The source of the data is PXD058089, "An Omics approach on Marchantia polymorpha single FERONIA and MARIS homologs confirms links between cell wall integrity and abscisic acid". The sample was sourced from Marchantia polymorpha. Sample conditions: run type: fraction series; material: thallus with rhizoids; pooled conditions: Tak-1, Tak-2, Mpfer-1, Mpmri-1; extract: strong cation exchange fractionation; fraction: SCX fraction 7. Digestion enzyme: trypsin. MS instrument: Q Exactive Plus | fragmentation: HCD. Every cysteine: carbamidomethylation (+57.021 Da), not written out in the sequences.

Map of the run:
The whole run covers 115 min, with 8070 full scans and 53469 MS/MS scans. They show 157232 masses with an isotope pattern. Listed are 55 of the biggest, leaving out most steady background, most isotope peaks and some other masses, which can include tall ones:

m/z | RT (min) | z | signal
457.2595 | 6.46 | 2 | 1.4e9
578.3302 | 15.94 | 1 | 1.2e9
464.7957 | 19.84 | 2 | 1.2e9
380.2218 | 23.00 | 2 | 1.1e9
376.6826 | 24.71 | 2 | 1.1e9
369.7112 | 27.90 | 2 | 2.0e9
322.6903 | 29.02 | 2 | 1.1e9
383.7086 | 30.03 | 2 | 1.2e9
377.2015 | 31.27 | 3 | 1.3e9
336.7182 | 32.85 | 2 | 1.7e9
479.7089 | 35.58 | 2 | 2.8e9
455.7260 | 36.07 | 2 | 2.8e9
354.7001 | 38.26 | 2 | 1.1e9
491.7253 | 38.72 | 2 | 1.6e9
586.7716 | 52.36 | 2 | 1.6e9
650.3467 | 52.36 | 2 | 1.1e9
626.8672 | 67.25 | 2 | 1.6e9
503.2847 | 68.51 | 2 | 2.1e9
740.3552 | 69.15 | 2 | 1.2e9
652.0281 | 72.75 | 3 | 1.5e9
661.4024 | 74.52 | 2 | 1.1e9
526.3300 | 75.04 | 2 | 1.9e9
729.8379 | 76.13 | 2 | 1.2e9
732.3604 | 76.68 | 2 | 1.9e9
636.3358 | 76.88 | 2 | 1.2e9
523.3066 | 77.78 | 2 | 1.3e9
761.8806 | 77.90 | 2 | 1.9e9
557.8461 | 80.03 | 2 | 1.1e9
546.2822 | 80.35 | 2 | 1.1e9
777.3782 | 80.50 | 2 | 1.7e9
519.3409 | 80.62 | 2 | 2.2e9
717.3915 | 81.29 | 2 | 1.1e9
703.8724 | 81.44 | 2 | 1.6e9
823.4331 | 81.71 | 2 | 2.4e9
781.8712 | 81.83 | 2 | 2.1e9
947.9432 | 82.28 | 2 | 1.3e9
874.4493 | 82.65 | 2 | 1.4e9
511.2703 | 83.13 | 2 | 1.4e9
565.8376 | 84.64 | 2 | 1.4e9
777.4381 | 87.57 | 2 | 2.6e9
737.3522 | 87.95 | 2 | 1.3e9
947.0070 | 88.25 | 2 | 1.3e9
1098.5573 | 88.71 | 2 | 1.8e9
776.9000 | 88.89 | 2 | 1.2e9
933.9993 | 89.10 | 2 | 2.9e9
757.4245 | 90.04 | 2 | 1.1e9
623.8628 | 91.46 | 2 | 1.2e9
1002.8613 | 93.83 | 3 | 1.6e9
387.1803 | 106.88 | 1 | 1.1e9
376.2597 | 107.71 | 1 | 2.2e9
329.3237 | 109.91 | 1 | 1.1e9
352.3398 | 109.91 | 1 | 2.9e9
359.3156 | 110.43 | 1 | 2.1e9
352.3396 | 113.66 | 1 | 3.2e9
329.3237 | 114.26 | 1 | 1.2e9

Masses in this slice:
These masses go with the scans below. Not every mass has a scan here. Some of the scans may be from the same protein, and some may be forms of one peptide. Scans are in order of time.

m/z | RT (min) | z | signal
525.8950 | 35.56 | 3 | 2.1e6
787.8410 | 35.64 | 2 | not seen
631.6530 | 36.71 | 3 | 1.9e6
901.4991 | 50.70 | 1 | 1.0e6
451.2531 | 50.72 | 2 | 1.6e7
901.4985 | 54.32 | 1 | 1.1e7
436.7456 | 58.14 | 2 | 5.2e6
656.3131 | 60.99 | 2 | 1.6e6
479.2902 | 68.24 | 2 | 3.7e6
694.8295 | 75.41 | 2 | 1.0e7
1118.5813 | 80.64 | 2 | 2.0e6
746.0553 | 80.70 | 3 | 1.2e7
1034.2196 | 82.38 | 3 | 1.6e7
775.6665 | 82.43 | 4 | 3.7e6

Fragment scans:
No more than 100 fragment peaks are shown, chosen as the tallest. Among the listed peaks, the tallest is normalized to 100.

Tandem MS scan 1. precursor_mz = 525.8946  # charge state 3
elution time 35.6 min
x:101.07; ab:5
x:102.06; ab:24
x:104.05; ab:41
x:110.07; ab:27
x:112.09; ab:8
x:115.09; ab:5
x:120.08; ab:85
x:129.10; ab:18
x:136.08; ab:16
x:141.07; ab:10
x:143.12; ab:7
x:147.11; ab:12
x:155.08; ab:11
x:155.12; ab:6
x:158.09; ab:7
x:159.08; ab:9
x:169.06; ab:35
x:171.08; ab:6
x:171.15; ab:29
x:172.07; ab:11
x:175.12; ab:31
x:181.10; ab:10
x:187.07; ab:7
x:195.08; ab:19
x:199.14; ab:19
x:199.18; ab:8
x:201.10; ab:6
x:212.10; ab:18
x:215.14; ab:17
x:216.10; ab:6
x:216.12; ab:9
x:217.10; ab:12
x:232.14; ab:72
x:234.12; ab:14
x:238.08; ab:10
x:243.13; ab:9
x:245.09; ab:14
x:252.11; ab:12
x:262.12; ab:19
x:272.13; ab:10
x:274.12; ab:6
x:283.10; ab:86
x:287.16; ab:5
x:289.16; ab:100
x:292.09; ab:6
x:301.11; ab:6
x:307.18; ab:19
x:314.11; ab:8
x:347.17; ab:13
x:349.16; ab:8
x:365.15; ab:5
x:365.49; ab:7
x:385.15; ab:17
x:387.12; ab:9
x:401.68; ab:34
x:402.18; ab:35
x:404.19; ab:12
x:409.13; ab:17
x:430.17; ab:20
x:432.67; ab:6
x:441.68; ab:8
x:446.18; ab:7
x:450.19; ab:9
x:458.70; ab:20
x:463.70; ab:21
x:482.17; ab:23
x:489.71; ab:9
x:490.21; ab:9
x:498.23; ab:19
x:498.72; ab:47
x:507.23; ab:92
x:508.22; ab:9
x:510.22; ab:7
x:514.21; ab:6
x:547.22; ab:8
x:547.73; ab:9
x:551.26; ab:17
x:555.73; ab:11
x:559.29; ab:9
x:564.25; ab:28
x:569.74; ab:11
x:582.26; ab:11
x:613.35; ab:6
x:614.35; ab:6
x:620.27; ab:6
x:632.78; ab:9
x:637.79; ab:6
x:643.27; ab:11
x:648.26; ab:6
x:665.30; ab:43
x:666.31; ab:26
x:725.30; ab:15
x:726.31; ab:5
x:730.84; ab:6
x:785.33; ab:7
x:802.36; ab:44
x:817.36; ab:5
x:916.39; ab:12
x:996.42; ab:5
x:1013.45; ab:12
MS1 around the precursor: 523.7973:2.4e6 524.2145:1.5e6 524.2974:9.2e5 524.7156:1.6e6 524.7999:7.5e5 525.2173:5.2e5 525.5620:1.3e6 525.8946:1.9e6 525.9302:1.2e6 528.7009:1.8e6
Interpreted peaks:
ion	m/z
y2	289.16
y8^2+	507.23
b3-18	283.10
immonium F	120.08
y8-17^2+	498.72
y6	802.36
y5	665.30
b2-18	169.06
y6^2+	401.68
y1	175.12
y9^2+	564.25
immonium H	110.07
a1	102.06
b4-18	430.17
y7^2+	458.70
int(NF)	262.12
y8-18^2+	498.23
int(NP)	212.10
y4	551.26
int(PNHNFD)	725.30
int(NF-28)	234.12
y3	404.19
y8	1013.45
y7	916.39
int(NH)	252.11
int(GN)	172.07
y9-17^2+	555.73
y2-17	272.13
y7-17^2+	450.19
a2	159.08
immonium R-17	112.09
int(PNH)	349.16
y6-17	785.33
y1-17	158.09
b2	187.07
y10^2+	637.79
y5-17	648.26
b3	301.11
int(HNFD)	514.21
y8-17	996.42
First choice: EGNFNPNHNFDNR with an M+1 precursor - near certain
Protein: BAT2 N-terminal domain-containing protein (AXG93_4291s1000, A0A176VQG3)

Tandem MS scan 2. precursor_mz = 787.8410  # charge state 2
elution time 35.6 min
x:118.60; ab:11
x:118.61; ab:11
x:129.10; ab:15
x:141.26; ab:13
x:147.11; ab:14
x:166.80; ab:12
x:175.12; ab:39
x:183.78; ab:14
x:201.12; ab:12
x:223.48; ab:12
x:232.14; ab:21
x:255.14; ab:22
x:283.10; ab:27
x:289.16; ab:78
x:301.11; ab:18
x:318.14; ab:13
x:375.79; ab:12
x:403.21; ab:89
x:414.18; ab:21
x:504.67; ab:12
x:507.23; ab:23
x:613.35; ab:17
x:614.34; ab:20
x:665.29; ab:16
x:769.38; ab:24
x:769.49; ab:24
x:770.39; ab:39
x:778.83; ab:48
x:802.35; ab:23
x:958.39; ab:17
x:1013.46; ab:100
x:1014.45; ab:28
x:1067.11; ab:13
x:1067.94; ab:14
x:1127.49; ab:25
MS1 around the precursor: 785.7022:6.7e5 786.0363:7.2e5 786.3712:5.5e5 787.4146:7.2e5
Interpreted peaks:
ion	m/z
y8	1013.46
y2	289.16
precursor-18^2+	778.83
y1	175.12
b3-18	283.10
y9	1127.49
y8^2+	507.23
y6	802.35
b3	301.11
y5	665.29
First choice: EGNFNPNHNFDNR - near certain
Protein: BAT2 N-terminal domain-containing protein (AXG93_4291s1000, A0A176VQG3)

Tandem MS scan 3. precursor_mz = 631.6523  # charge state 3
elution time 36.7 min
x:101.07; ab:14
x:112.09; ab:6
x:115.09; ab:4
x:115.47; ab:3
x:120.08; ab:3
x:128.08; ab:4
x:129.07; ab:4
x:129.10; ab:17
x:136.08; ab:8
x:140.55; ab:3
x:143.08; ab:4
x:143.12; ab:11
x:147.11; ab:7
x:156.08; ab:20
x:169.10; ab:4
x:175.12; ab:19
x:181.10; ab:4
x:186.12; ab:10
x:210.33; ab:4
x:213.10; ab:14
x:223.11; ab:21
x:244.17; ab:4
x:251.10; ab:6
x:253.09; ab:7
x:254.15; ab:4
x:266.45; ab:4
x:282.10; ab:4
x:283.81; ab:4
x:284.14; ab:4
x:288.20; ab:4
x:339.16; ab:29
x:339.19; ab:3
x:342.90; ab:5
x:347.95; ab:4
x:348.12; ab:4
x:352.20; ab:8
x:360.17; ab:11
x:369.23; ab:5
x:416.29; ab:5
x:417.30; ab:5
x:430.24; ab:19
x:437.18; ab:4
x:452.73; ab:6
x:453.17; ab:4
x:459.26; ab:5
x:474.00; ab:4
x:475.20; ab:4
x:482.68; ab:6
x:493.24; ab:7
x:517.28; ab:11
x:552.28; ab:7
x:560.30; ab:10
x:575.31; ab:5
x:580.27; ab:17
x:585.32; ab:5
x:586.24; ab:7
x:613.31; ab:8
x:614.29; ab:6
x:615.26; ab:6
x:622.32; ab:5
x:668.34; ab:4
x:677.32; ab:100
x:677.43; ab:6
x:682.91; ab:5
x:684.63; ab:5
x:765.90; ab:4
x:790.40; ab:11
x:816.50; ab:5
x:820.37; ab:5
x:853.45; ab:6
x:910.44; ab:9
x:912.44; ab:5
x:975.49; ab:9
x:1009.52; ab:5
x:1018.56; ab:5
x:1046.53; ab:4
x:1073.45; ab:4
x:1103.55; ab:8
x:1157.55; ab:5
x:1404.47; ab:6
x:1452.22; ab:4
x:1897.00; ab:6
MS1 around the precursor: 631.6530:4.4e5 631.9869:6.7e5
Interpreted peaks:
ion	m/z
y7	677.32
y7^2+	339.16
a2	223.11
y1	175.12
y6	580.27
immonium Q	101.07
y8	790.40
b10	975.49
b11	1103.55
immonium Y	136.08
b11^2+	552.28
y5	493.24
b2	251.10
immonium R-17	112.09
b9^2+	452.73
y12-17	1157.55
y11	1046.53
First choice: SYGKPVSQGAQLPSSGSSR - near certain
Protein: BAT2 N-terminal domain-containing protein (AXG93_4291s1000, A0A176VQG3)

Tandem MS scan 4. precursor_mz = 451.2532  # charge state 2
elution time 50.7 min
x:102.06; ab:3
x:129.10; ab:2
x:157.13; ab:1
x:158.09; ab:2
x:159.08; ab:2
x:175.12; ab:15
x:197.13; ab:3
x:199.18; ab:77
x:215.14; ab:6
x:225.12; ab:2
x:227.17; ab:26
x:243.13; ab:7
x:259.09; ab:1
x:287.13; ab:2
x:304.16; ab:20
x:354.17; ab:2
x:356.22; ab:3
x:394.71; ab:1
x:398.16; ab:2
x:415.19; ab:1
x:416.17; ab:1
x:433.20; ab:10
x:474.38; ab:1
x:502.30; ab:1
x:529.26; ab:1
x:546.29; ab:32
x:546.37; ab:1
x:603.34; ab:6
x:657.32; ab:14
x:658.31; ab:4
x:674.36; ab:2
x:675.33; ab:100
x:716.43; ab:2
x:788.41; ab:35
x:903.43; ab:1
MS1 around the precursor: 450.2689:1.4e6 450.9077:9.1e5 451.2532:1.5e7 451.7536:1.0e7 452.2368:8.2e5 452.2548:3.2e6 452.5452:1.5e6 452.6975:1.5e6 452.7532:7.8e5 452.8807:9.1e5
Interpreted peaks:
ion	m/z
y5	675.33
a2	199.18
y6	788.41
y4	546.29
b2	227.17
y2	304.16
y1	175.12
y5-18	657.32
y3	433.20
int(LE)	243.13
int(LE-28)	215.14
b3	356.22
immonium E	102.06
y2-17	287.13
int(LE-18)	225.12
y1-17	158.09
y3-18	415.19
y6^2+	394.71
int(EE)	259.09
y4-17	529.26
y3-17	416.17
First choice: LLELEER - near certain
Protein: BAT2 N-terminal domain-containing protein (AXG93_4291s1000, A0A176VQG3)

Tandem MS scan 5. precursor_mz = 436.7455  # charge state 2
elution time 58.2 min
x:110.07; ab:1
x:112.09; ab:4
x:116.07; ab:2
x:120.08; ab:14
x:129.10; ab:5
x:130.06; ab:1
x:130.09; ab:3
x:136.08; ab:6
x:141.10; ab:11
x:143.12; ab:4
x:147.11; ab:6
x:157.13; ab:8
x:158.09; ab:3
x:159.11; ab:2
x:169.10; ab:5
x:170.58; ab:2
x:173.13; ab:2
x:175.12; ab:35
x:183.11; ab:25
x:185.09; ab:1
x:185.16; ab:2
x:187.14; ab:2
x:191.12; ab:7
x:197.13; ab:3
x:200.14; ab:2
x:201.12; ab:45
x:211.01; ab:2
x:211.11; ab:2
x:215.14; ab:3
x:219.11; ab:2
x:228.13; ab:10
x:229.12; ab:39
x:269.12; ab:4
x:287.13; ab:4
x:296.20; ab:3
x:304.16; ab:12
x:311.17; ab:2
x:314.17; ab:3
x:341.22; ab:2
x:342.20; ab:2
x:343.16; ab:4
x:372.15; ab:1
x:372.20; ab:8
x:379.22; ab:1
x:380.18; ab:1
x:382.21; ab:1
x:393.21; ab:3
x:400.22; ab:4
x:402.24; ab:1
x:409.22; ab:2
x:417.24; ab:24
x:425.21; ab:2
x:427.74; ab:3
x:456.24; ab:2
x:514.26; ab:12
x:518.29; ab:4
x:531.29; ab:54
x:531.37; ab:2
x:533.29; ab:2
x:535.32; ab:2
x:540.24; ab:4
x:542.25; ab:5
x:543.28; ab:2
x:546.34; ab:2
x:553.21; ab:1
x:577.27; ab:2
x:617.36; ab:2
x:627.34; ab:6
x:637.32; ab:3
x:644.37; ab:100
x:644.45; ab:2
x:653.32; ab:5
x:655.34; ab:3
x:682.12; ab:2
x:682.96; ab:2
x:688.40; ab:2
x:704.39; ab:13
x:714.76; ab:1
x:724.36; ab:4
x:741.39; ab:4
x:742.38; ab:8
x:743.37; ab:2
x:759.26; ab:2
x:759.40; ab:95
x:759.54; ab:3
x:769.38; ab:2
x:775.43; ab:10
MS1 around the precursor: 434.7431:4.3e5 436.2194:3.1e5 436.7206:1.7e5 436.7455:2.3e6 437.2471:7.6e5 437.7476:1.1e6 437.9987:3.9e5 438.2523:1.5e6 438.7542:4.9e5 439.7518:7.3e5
Interpreted peaks:
ion	m/z
y5	644.37
y6	759.40
y4	531.29
a2	201.12
b2	229.12
y1	175.12
y3	417.24
y4-17	514.26
y2	304.16
int(LN)	228.13
y6-17	742.38
y5-17	627.34
y6-18	741.39
y2-17	287.13
y3-17	400.22
int(DLN)	343.16
immonium R-17	112.09
precursor-18^2+	427.74
y1-17	158.09
y5-17^2+	314.17
b2-18	211.11
int(LN-28)	200.14
b3	342.20
int(LNL)	341.22
b4	456.24
First choice: LDLNLER - near certain
Protein: Vacuolar protein sorting-associated protein 52 A (Mp_6g21530, A0AAF6BUK5)

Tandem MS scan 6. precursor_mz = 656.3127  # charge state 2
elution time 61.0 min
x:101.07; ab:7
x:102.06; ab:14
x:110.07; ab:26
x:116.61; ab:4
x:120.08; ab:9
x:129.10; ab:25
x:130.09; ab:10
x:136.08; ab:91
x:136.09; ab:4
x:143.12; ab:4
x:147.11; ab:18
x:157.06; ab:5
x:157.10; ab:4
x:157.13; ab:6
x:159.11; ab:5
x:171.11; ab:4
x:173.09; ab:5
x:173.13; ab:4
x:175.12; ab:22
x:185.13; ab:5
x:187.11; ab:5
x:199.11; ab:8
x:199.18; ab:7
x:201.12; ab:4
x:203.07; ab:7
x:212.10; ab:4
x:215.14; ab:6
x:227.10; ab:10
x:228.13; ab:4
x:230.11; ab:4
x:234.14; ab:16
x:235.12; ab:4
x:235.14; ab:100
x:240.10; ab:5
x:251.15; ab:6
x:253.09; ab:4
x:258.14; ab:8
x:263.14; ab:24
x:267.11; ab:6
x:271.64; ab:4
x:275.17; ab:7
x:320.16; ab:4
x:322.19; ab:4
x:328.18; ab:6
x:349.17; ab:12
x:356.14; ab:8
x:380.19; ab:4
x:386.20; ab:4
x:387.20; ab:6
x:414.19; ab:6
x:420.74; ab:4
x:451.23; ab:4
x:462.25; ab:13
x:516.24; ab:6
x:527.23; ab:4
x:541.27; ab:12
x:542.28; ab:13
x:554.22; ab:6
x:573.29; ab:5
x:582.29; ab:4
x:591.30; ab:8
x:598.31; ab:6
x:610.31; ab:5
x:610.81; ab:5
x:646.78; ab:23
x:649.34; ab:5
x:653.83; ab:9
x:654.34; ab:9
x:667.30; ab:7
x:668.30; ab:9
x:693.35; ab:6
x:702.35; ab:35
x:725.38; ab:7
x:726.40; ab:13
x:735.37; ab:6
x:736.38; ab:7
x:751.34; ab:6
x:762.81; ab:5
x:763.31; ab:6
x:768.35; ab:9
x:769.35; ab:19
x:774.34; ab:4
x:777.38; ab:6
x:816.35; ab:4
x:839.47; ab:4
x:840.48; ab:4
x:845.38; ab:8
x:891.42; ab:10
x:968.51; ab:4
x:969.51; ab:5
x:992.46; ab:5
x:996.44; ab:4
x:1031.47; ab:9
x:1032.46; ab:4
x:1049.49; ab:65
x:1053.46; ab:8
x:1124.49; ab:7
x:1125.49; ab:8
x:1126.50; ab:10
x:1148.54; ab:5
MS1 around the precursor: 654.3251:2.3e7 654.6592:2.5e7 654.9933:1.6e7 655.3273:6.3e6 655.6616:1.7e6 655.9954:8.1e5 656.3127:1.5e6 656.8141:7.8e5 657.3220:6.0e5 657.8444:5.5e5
Interpreted peaks:
ion	m/z
a2	235.14
immonium Y	136.08
y9	1049.49
y1-18	129.10
b2	263.14
y1	147.11
y2	234.14
immonium E	102.06
y4	462.25
y3	349.17
y7	891.42
y1-17	130.09
y9-18	1031.47
y5	591.30
int(VGT)	258.14
int(DS)	203.07
y6	777.38
y9-18^2+	516.24
y5-18	573.29
y8	992.46
b3	320.16
int(VG)	157.10
y9-17	1032.46
First choice: YVGTNWEIDSK - near certain
Protein: L-rhamnose mutarotase (MARPO_0031s0143, A0A2R6X7V2)

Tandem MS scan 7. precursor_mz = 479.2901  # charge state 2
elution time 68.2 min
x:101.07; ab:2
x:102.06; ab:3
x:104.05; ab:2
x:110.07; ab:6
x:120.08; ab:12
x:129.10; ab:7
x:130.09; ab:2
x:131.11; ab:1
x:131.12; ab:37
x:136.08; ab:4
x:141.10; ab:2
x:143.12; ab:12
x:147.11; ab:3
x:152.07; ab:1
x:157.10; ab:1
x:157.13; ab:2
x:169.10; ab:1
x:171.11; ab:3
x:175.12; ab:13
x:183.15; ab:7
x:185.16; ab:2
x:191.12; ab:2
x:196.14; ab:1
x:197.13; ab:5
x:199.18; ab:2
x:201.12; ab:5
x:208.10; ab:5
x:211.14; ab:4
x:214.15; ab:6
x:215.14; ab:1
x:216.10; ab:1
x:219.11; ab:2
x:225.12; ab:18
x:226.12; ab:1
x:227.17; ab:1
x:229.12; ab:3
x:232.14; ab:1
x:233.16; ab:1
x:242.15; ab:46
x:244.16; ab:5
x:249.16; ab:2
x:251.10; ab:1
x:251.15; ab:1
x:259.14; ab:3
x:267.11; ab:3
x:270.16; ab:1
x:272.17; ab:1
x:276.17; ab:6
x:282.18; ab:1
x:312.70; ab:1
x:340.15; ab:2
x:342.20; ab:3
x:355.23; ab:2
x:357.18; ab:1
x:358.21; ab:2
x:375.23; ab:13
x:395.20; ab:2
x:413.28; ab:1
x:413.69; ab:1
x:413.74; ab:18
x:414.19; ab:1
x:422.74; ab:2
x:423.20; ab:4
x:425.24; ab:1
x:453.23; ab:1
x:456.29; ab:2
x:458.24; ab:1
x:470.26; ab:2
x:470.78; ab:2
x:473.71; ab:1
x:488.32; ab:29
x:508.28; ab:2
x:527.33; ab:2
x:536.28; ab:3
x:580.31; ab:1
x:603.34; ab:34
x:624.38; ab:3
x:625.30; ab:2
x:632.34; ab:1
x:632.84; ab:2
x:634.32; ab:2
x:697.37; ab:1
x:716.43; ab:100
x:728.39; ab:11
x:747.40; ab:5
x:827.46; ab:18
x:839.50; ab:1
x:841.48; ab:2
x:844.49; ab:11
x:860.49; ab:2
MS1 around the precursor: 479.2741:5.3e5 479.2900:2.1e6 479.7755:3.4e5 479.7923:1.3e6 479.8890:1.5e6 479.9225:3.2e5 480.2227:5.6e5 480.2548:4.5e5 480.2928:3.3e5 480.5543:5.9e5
Interpreted peaks:
ion	m/z
y6	716.43
b2	242.15
y5	603.34
y4	488.32
y7-17	827.46
y7-18^2+	413.74
b2-17	225.12
y1	175.12
y3	375.23
y7	844.49
y2	276.17
a2	214.15
int(VT)	201.12
int(LD)	229.12
int(LDI)	342.20
y2-17	259.14
y3-17	358.21
immonium Q	101.07
b3	355.23
precursor-17^2+	470.78
b4	470.26
y7^2+	422.74
int(QLD)	357.18
b4-17	453.23
First choice: LQLDIVTR - near certain
Protein: Vacuolar protein sorting-associated protein 52 A (Mp_6g21530, A0AAF6BUK5)

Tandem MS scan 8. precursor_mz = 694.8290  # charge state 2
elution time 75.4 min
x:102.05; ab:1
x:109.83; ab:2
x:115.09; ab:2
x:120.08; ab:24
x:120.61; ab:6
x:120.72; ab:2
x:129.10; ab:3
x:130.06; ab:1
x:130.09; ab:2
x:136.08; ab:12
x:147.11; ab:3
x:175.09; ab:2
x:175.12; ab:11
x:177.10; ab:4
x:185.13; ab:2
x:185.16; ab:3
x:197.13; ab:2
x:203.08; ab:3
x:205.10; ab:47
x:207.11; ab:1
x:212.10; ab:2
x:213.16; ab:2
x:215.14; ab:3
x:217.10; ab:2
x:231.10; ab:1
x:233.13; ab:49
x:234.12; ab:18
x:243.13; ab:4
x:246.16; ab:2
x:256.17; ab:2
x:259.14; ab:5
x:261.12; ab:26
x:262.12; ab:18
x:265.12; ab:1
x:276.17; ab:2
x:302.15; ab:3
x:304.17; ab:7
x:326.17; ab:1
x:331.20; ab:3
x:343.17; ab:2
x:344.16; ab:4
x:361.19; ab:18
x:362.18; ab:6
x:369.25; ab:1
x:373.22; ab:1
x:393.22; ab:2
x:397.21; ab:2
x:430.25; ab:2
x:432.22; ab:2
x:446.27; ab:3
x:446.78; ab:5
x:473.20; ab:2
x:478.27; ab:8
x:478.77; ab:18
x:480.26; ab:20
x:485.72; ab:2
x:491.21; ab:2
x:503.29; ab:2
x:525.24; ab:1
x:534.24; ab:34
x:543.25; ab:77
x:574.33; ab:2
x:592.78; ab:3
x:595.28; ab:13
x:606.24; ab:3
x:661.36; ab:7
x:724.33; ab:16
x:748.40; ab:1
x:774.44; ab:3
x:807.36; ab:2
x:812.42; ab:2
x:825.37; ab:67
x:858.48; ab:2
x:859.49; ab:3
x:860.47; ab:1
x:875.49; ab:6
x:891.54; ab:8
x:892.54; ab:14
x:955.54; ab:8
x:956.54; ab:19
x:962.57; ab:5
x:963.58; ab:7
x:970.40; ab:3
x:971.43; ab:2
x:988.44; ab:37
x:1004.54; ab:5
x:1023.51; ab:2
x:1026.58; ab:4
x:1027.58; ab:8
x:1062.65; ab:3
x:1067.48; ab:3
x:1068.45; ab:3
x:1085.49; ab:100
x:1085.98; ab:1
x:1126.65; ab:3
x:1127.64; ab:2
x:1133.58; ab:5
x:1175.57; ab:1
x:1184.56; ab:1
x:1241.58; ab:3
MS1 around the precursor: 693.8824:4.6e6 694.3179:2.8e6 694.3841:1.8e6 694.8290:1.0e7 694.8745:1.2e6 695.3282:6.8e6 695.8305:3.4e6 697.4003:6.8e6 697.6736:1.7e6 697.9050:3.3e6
Interpreted peaks:
ion	m/z
y9	1085.49
y9^2+	543.25
y7	825.37
int(PY-28)	233.13
b2	205.10
y8	988.44
y9-18^2+	534.24
int(PY)	261.12
immonium F	120.08
y4	480.26
y6	724.33
y5	595.28
immonium Y	136.08
y1	175.12
b3	304.17
a2	177.10
int(PYTED)	606.24
y9-18	1067.48
y10^2+	592.78
y11	1241.58
y7-18	807.36
y3	393.22
int(PYTE)	491.21
y8-18^2+	485.72
y2	246.16
a3	276.17
int(VP)	197.13
int(TE)	231.10
immonium E	102.05
y10	1184.56
int(YT)	265.12
First choice: FGVPYTEDSFAR - near certain
Protein: BAT2 N-terminal domain-containing protein (AXG93_4291s1000, A0A176VQG3)
Likely also present: AAIEETLSATLNR, charge 2, m/z 694.87; its peaks: b3 256.17, y4 503.29, y5 574.33, y6 661.36, y7 774.44, y8 875.49, y9 1004.54, y10 1133.58

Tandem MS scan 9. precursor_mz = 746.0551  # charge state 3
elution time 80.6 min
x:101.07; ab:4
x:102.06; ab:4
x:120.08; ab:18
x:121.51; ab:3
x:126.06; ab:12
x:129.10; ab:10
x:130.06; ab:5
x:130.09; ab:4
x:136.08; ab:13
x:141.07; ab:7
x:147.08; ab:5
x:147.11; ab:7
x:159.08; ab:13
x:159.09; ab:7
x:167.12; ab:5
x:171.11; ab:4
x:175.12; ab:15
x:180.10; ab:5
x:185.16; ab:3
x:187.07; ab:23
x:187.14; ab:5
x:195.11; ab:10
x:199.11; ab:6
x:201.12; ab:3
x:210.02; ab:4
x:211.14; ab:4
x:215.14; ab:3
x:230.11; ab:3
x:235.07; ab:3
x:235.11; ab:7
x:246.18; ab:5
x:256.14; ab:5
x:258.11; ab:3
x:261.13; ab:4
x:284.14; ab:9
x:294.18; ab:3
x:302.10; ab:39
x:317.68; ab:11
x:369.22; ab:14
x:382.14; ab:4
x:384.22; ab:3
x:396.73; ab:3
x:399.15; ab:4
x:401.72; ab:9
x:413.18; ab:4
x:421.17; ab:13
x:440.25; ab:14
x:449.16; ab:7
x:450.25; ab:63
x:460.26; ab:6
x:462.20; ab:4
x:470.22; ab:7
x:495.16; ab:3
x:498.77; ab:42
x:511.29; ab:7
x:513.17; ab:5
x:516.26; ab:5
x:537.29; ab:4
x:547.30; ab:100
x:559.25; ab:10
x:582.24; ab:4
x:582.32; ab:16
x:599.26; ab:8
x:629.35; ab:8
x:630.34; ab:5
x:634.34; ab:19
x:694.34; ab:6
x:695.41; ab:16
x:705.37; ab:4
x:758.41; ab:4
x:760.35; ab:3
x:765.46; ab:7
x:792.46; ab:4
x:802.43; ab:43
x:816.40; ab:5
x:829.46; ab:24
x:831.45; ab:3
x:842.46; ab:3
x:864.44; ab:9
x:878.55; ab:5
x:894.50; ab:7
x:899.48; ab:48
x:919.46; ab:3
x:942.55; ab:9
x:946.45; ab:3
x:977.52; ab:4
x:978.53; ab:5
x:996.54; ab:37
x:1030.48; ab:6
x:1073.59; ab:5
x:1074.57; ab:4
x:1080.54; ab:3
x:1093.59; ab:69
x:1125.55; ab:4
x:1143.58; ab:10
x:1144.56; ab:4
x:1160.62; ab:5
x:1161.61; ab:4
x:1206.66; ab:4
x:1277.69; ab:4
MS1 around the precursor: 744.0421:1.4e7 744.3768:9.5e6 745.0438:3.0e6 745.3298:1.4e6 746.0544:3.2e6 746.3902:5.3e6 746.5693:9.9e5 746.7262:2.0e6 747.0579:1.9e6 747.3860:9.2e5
Interpreted peaks:
ion	m/z
y10^2+	547.30
y10	1093.59
y8^2+	450.25
y8	899.48
y7	802.43
y9^2+	498.77
b3	302.10
y9	996.54
b2	187.07
y5	634.34
immonium F	120.08
int(PTLQAA)	582.32
y1	175.12
int(PTLQ)	440.25
a4	421.17
a2	159.08
y5^2+	317.68
int(PP)	195.11
b11	1143.58
y7^2+	401.72
int(PTLQA)	511.29
b4	449.16
y17^2+	894.50
b10	1030.48
int(PPPPA)	460.26
int(PT)	199.11
int(TL-28)	187.14
int(PP-28)	167.12
y11	1206.66
y4	537.29
immonium E	102.06
int(PT-28)	171.11
immonium Q	101.07
b11-18	1125.55
int(LP)	211.14
b7	760.35
int(TL)	215.14
int(LQAA)	384.22
First choice: GEDFPTLQAALPPPPAPPQHR - near certain
Protein: BAT2 N-terminal domain-containing protein (AXG93_4291s1000, A0A176VQG3)

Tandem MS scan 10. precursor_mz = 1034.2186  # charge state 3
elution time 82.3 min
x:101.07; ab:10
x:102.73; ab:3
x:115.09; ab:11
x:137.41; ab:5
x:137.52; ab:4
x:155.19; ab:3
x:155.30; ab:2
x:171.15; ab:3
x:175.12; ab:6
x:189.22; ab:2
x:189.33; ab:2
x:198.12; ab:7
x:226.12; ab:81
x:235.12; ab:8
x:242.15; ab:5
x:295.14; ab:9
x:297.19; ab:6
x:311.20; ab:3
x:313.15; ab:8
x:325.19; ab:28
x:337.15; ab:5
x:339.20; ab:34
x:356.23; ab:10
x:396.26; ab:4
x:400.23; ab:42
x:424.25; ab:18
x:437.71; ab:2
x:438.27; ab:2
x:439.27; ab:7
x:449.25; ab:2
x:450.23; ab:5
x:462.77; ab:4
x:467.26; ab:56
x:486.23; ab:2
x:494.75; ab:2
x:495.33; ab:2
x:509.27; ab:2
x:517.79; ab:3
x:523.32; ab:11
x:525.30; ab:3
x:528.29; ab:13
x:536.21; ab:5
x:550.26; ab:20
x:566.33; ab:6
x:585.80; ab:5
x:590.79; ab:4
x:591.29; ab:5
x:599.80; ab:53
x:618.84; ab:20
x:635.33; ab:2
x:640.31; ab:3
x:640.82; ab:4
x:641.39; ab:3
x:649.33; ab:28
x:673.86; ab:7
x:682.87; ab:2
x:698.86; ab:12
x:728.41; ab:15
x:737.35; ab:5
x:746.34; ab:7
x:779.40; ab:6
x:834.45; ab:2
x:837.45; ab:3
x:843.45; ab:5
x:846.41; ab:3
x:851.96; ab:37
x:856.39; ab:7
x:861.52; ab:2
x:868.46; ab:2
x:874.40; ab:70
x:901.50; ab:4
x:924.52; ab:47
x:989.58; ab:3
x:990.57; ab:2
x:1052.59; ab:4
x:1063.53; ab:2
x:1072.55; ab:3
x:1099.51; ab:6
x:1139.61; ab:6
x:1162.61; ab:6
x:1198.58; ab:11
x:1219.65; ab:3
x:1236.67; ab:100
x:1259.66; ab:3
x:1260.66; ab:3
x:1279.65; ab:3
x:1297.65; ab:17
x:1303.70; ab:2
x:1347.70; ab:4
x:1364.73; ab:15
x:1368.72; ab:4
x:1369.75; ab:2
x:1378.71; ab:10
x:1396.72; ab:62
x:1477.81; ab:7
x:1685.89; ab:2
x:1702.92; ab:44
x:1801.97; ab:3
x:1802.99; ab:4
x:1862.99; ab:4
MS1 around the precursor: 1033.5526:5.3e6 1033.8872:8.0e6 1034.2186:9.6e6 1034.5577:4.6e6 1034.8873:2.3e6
Interpreted peaks:
ion	m/z
y11	1236.67
int(QP)	226.12
b8	874.40
b13	1396.72
int(LQPQ)	467.26
b11^2+	599.80
y8	924.52
y15	1702.92
y3	400.23
y15^2+	851.96
int(PLQ)	339.20
b12^2+	649.33
int(PQV)	325.19
y11^2+	618.84
b10^2+	550.26
int(PQVV)	424.25
b12	1297.65
y12	1364.73
y6	728.41
y4	528.29
b13^2+	698.86
b11	1198.58
int(PQVVV)	523.32
b13-18	1378.71
immonium Q	101.07
int(QPS-18)	295.14
b2	235.12
int(QPS)	313.15
b8-18	856.39
int(QP-28)	198.12
y13	1477.81
b7	746.34
y12-18^2+	673.86
b10	1099.51
y1	175.12
y10	1139.61
b11-17^2+	591.29
b5	536.21
y15-17^2+	843.45
int(LQ)	242.15
y9	1052.59
b17	1862.99
y12-17	1347.70
b12-17^2+	640.82
y16^2+	901.50
y8^2+	462.77
b11-18^2+	590.79
a13	1368.72
y9-18^2+	517.79
a8	846.41
b12-18	1279.65
int(PVSLQ)	525.30
int(PSQPV)	509.27
y12^2+	682.87
int(VPQL)	438.27
y15-17	1685.89
b9^2+	486.23
b8^2+	437.71
First choice: HPGDEPLQPQVVVPQLQPSQPVSLQPQR with an M+2 precursor - near certain
Protein: BAT2 N-terminal domain-containing protein (AXG93_4291s1000, A0A176VQG3)

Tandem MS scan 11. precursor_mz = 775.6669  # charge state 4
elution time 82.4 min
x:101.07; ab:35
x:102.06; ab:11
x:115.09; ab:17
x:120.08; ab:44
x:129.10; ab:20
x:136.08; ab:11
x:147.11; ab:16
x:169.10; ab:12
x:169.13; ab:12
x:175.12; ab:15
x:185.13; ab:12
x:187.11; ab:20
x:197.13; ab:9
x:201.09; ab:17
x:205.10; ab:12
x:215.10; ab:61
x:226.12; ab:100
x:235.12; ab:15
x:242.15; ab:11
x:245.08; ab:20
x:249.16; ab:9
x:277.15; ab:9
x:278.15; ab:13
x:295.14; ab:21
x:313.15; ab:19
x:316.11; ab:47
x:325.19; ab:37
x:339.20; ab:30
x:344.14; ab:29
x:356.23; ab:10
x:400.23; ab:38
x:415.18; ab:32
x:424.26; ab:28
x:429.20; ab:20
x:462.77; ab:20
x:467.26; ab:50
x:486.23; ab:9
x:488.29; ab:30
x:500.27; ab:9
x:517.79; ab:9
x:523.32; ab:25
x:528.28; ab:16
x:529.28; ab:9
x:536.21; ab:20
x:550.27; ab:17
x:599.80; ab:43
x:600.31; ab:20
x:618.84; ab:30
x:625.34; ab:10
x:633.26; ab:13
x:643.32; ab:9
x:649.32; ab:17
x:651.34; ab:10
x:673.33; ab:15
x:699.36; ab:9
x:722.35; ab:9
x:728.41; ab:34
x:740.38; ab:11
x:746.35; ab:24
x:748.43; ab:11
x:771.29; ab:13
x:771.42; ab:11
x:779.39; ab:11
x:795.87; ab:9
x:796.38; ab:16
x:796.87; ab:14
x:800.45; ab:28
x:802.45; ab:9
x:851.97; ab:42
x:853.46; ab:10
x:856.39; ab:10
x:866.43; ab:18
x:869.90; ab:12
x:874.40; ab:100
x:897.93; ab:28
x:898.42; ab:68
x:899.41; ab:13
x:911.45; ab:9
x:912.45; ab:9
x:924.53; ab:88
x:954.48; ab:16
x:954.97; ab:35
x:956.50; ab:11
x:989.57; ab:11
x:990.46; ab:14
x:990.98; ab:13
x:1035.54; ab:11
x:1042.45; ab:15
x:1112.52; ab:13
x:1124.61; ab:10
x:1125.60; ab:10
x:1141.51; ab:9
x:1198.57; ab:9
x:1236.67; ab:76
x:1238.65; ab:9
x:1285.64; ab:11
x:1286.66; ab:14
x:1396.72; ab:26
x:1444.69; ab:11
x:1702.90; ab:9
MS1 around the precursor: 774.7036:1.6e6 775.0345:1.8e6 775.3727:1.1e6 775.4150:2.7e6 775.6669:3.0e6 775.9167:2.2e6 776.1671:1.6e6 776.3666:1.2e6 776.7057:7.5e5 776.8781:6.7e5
Interpreted peaks:
ion	m/z
b8	874.40
y8	924.53
y11	1236.67
int(LQPQ)	467.26
b11^2+	599.80
y15^2+	851.97
y3	400.23
int(PQV)	325.19
immonium Q	101.07
y6	728.41
y11^2+	618.84
int(PLQ)	339.20
int(PQVV)	424.26
b13	1396.72
int(PQVVV)	523.32
b7	746.35
int(QPS-18)	295.14
b8-17^2+	429.20
b5	536.21
y8^2+	462.77
int(QPS)	313.15
b12^2+	649.32
b10^2+	550.27
y4	528.28
y1	175.12
b2	235.12
b6	633.26
immonium E	102.06
int(PQLQPS)	651.34
b8-18	856.39
y9-18^2+	517.79
y15	1702.90
b9^2+	486.23
First choice: HPGDEPLQPQVVVPQLQPSQPVSLQPQR with an M+1 precursor - near certain
Protein: BAT2 N-terminal domain-containing protein (AXG93_4291s1000, A0A176VQG3)

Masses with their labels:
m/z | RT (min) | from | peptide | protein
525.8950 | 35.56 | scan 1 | EGNFNPNHNFDNR with an M+1 precursor | BAT2 N-terminal domain-containing protein (A0A176VQG3)
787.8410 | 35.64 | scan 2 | EGNFNPNHNFDNR | BAT2 N-terminal domain-containing protein (A0A176VQG3)
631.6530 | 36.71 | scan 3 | SYGKPVSQGAQLPSSGSSR | BAT2 N-terminal domain-containing protein (A0A176VQG3)
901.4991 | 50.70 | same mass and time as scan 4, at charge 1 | LLELEER | BAT2 N-terminal domain-containing protein (A0A176VQG3)
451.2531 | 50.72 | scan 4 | LLELEER | BAT2 N-terminal domain-containing protein (A0A176VQG3)
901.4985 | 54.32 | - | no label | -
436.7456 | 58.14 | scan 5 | LDLNLER | Vacuolar protein sorting-associated protein 52 A (A0AAF6BUK5)
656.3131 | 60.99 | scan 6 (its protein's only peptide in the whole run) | YVGTNWEIDSK | L-rhamnose mutarotase (A0A2R6X7V2) (rests on one peptide)
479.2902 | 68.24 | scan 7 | LQLDIVTR | Vacuolar protein sorting-associated protein 52 A (A0AAF6BUK5)
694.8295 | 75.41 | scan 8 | FGVPYTEDSFAR | BAT2 N-terminal domain-containing protein (A0A176VQG3)
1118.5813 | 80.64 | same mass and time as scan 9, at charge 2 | GEDFPTLQAALPPPPAPPQHR | BAT2 N-terminal domain-containing protein (A0A176VQG3)
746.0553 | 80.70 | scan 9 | GEDFPTLQAALPPPPAPPQHR | BAT2 N-terminal domain-containing protein (A0A176VQG3)
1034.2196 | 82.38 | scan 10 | HPGDEPLQPQVVVPQLQPSQPVSLQPQR with an M+2 precursor | BAT2 N-terminal domain-containing protein (A0A176VQG3)
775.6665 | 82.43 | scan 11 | HPGDEPLQPQVVVPQLQPSQPVSLQPQR with an M+1 precursor | BAT2 N-terminal domain-containing protein (A0A176VQG3)

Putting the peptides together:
- Scans 1, 2, 3, 4, 8, 9, 10 and 11: 6 peptides of BAT2 N-terminal domain-containing protein (AXG93_4291s1000, A0A176VQG3). These scans cover residues 77-95, 268-288, 317-344, 489-501, 699-710 and 862-868 of its 2921 residues.
- Scans 5 and 7: 2 peptides of Vacuolar protein sorting-associated protein 52 A (Mp_6g21530, A0AAF6BUK5). These scans cover residues 299-306 and 518-524 of its 707 residues.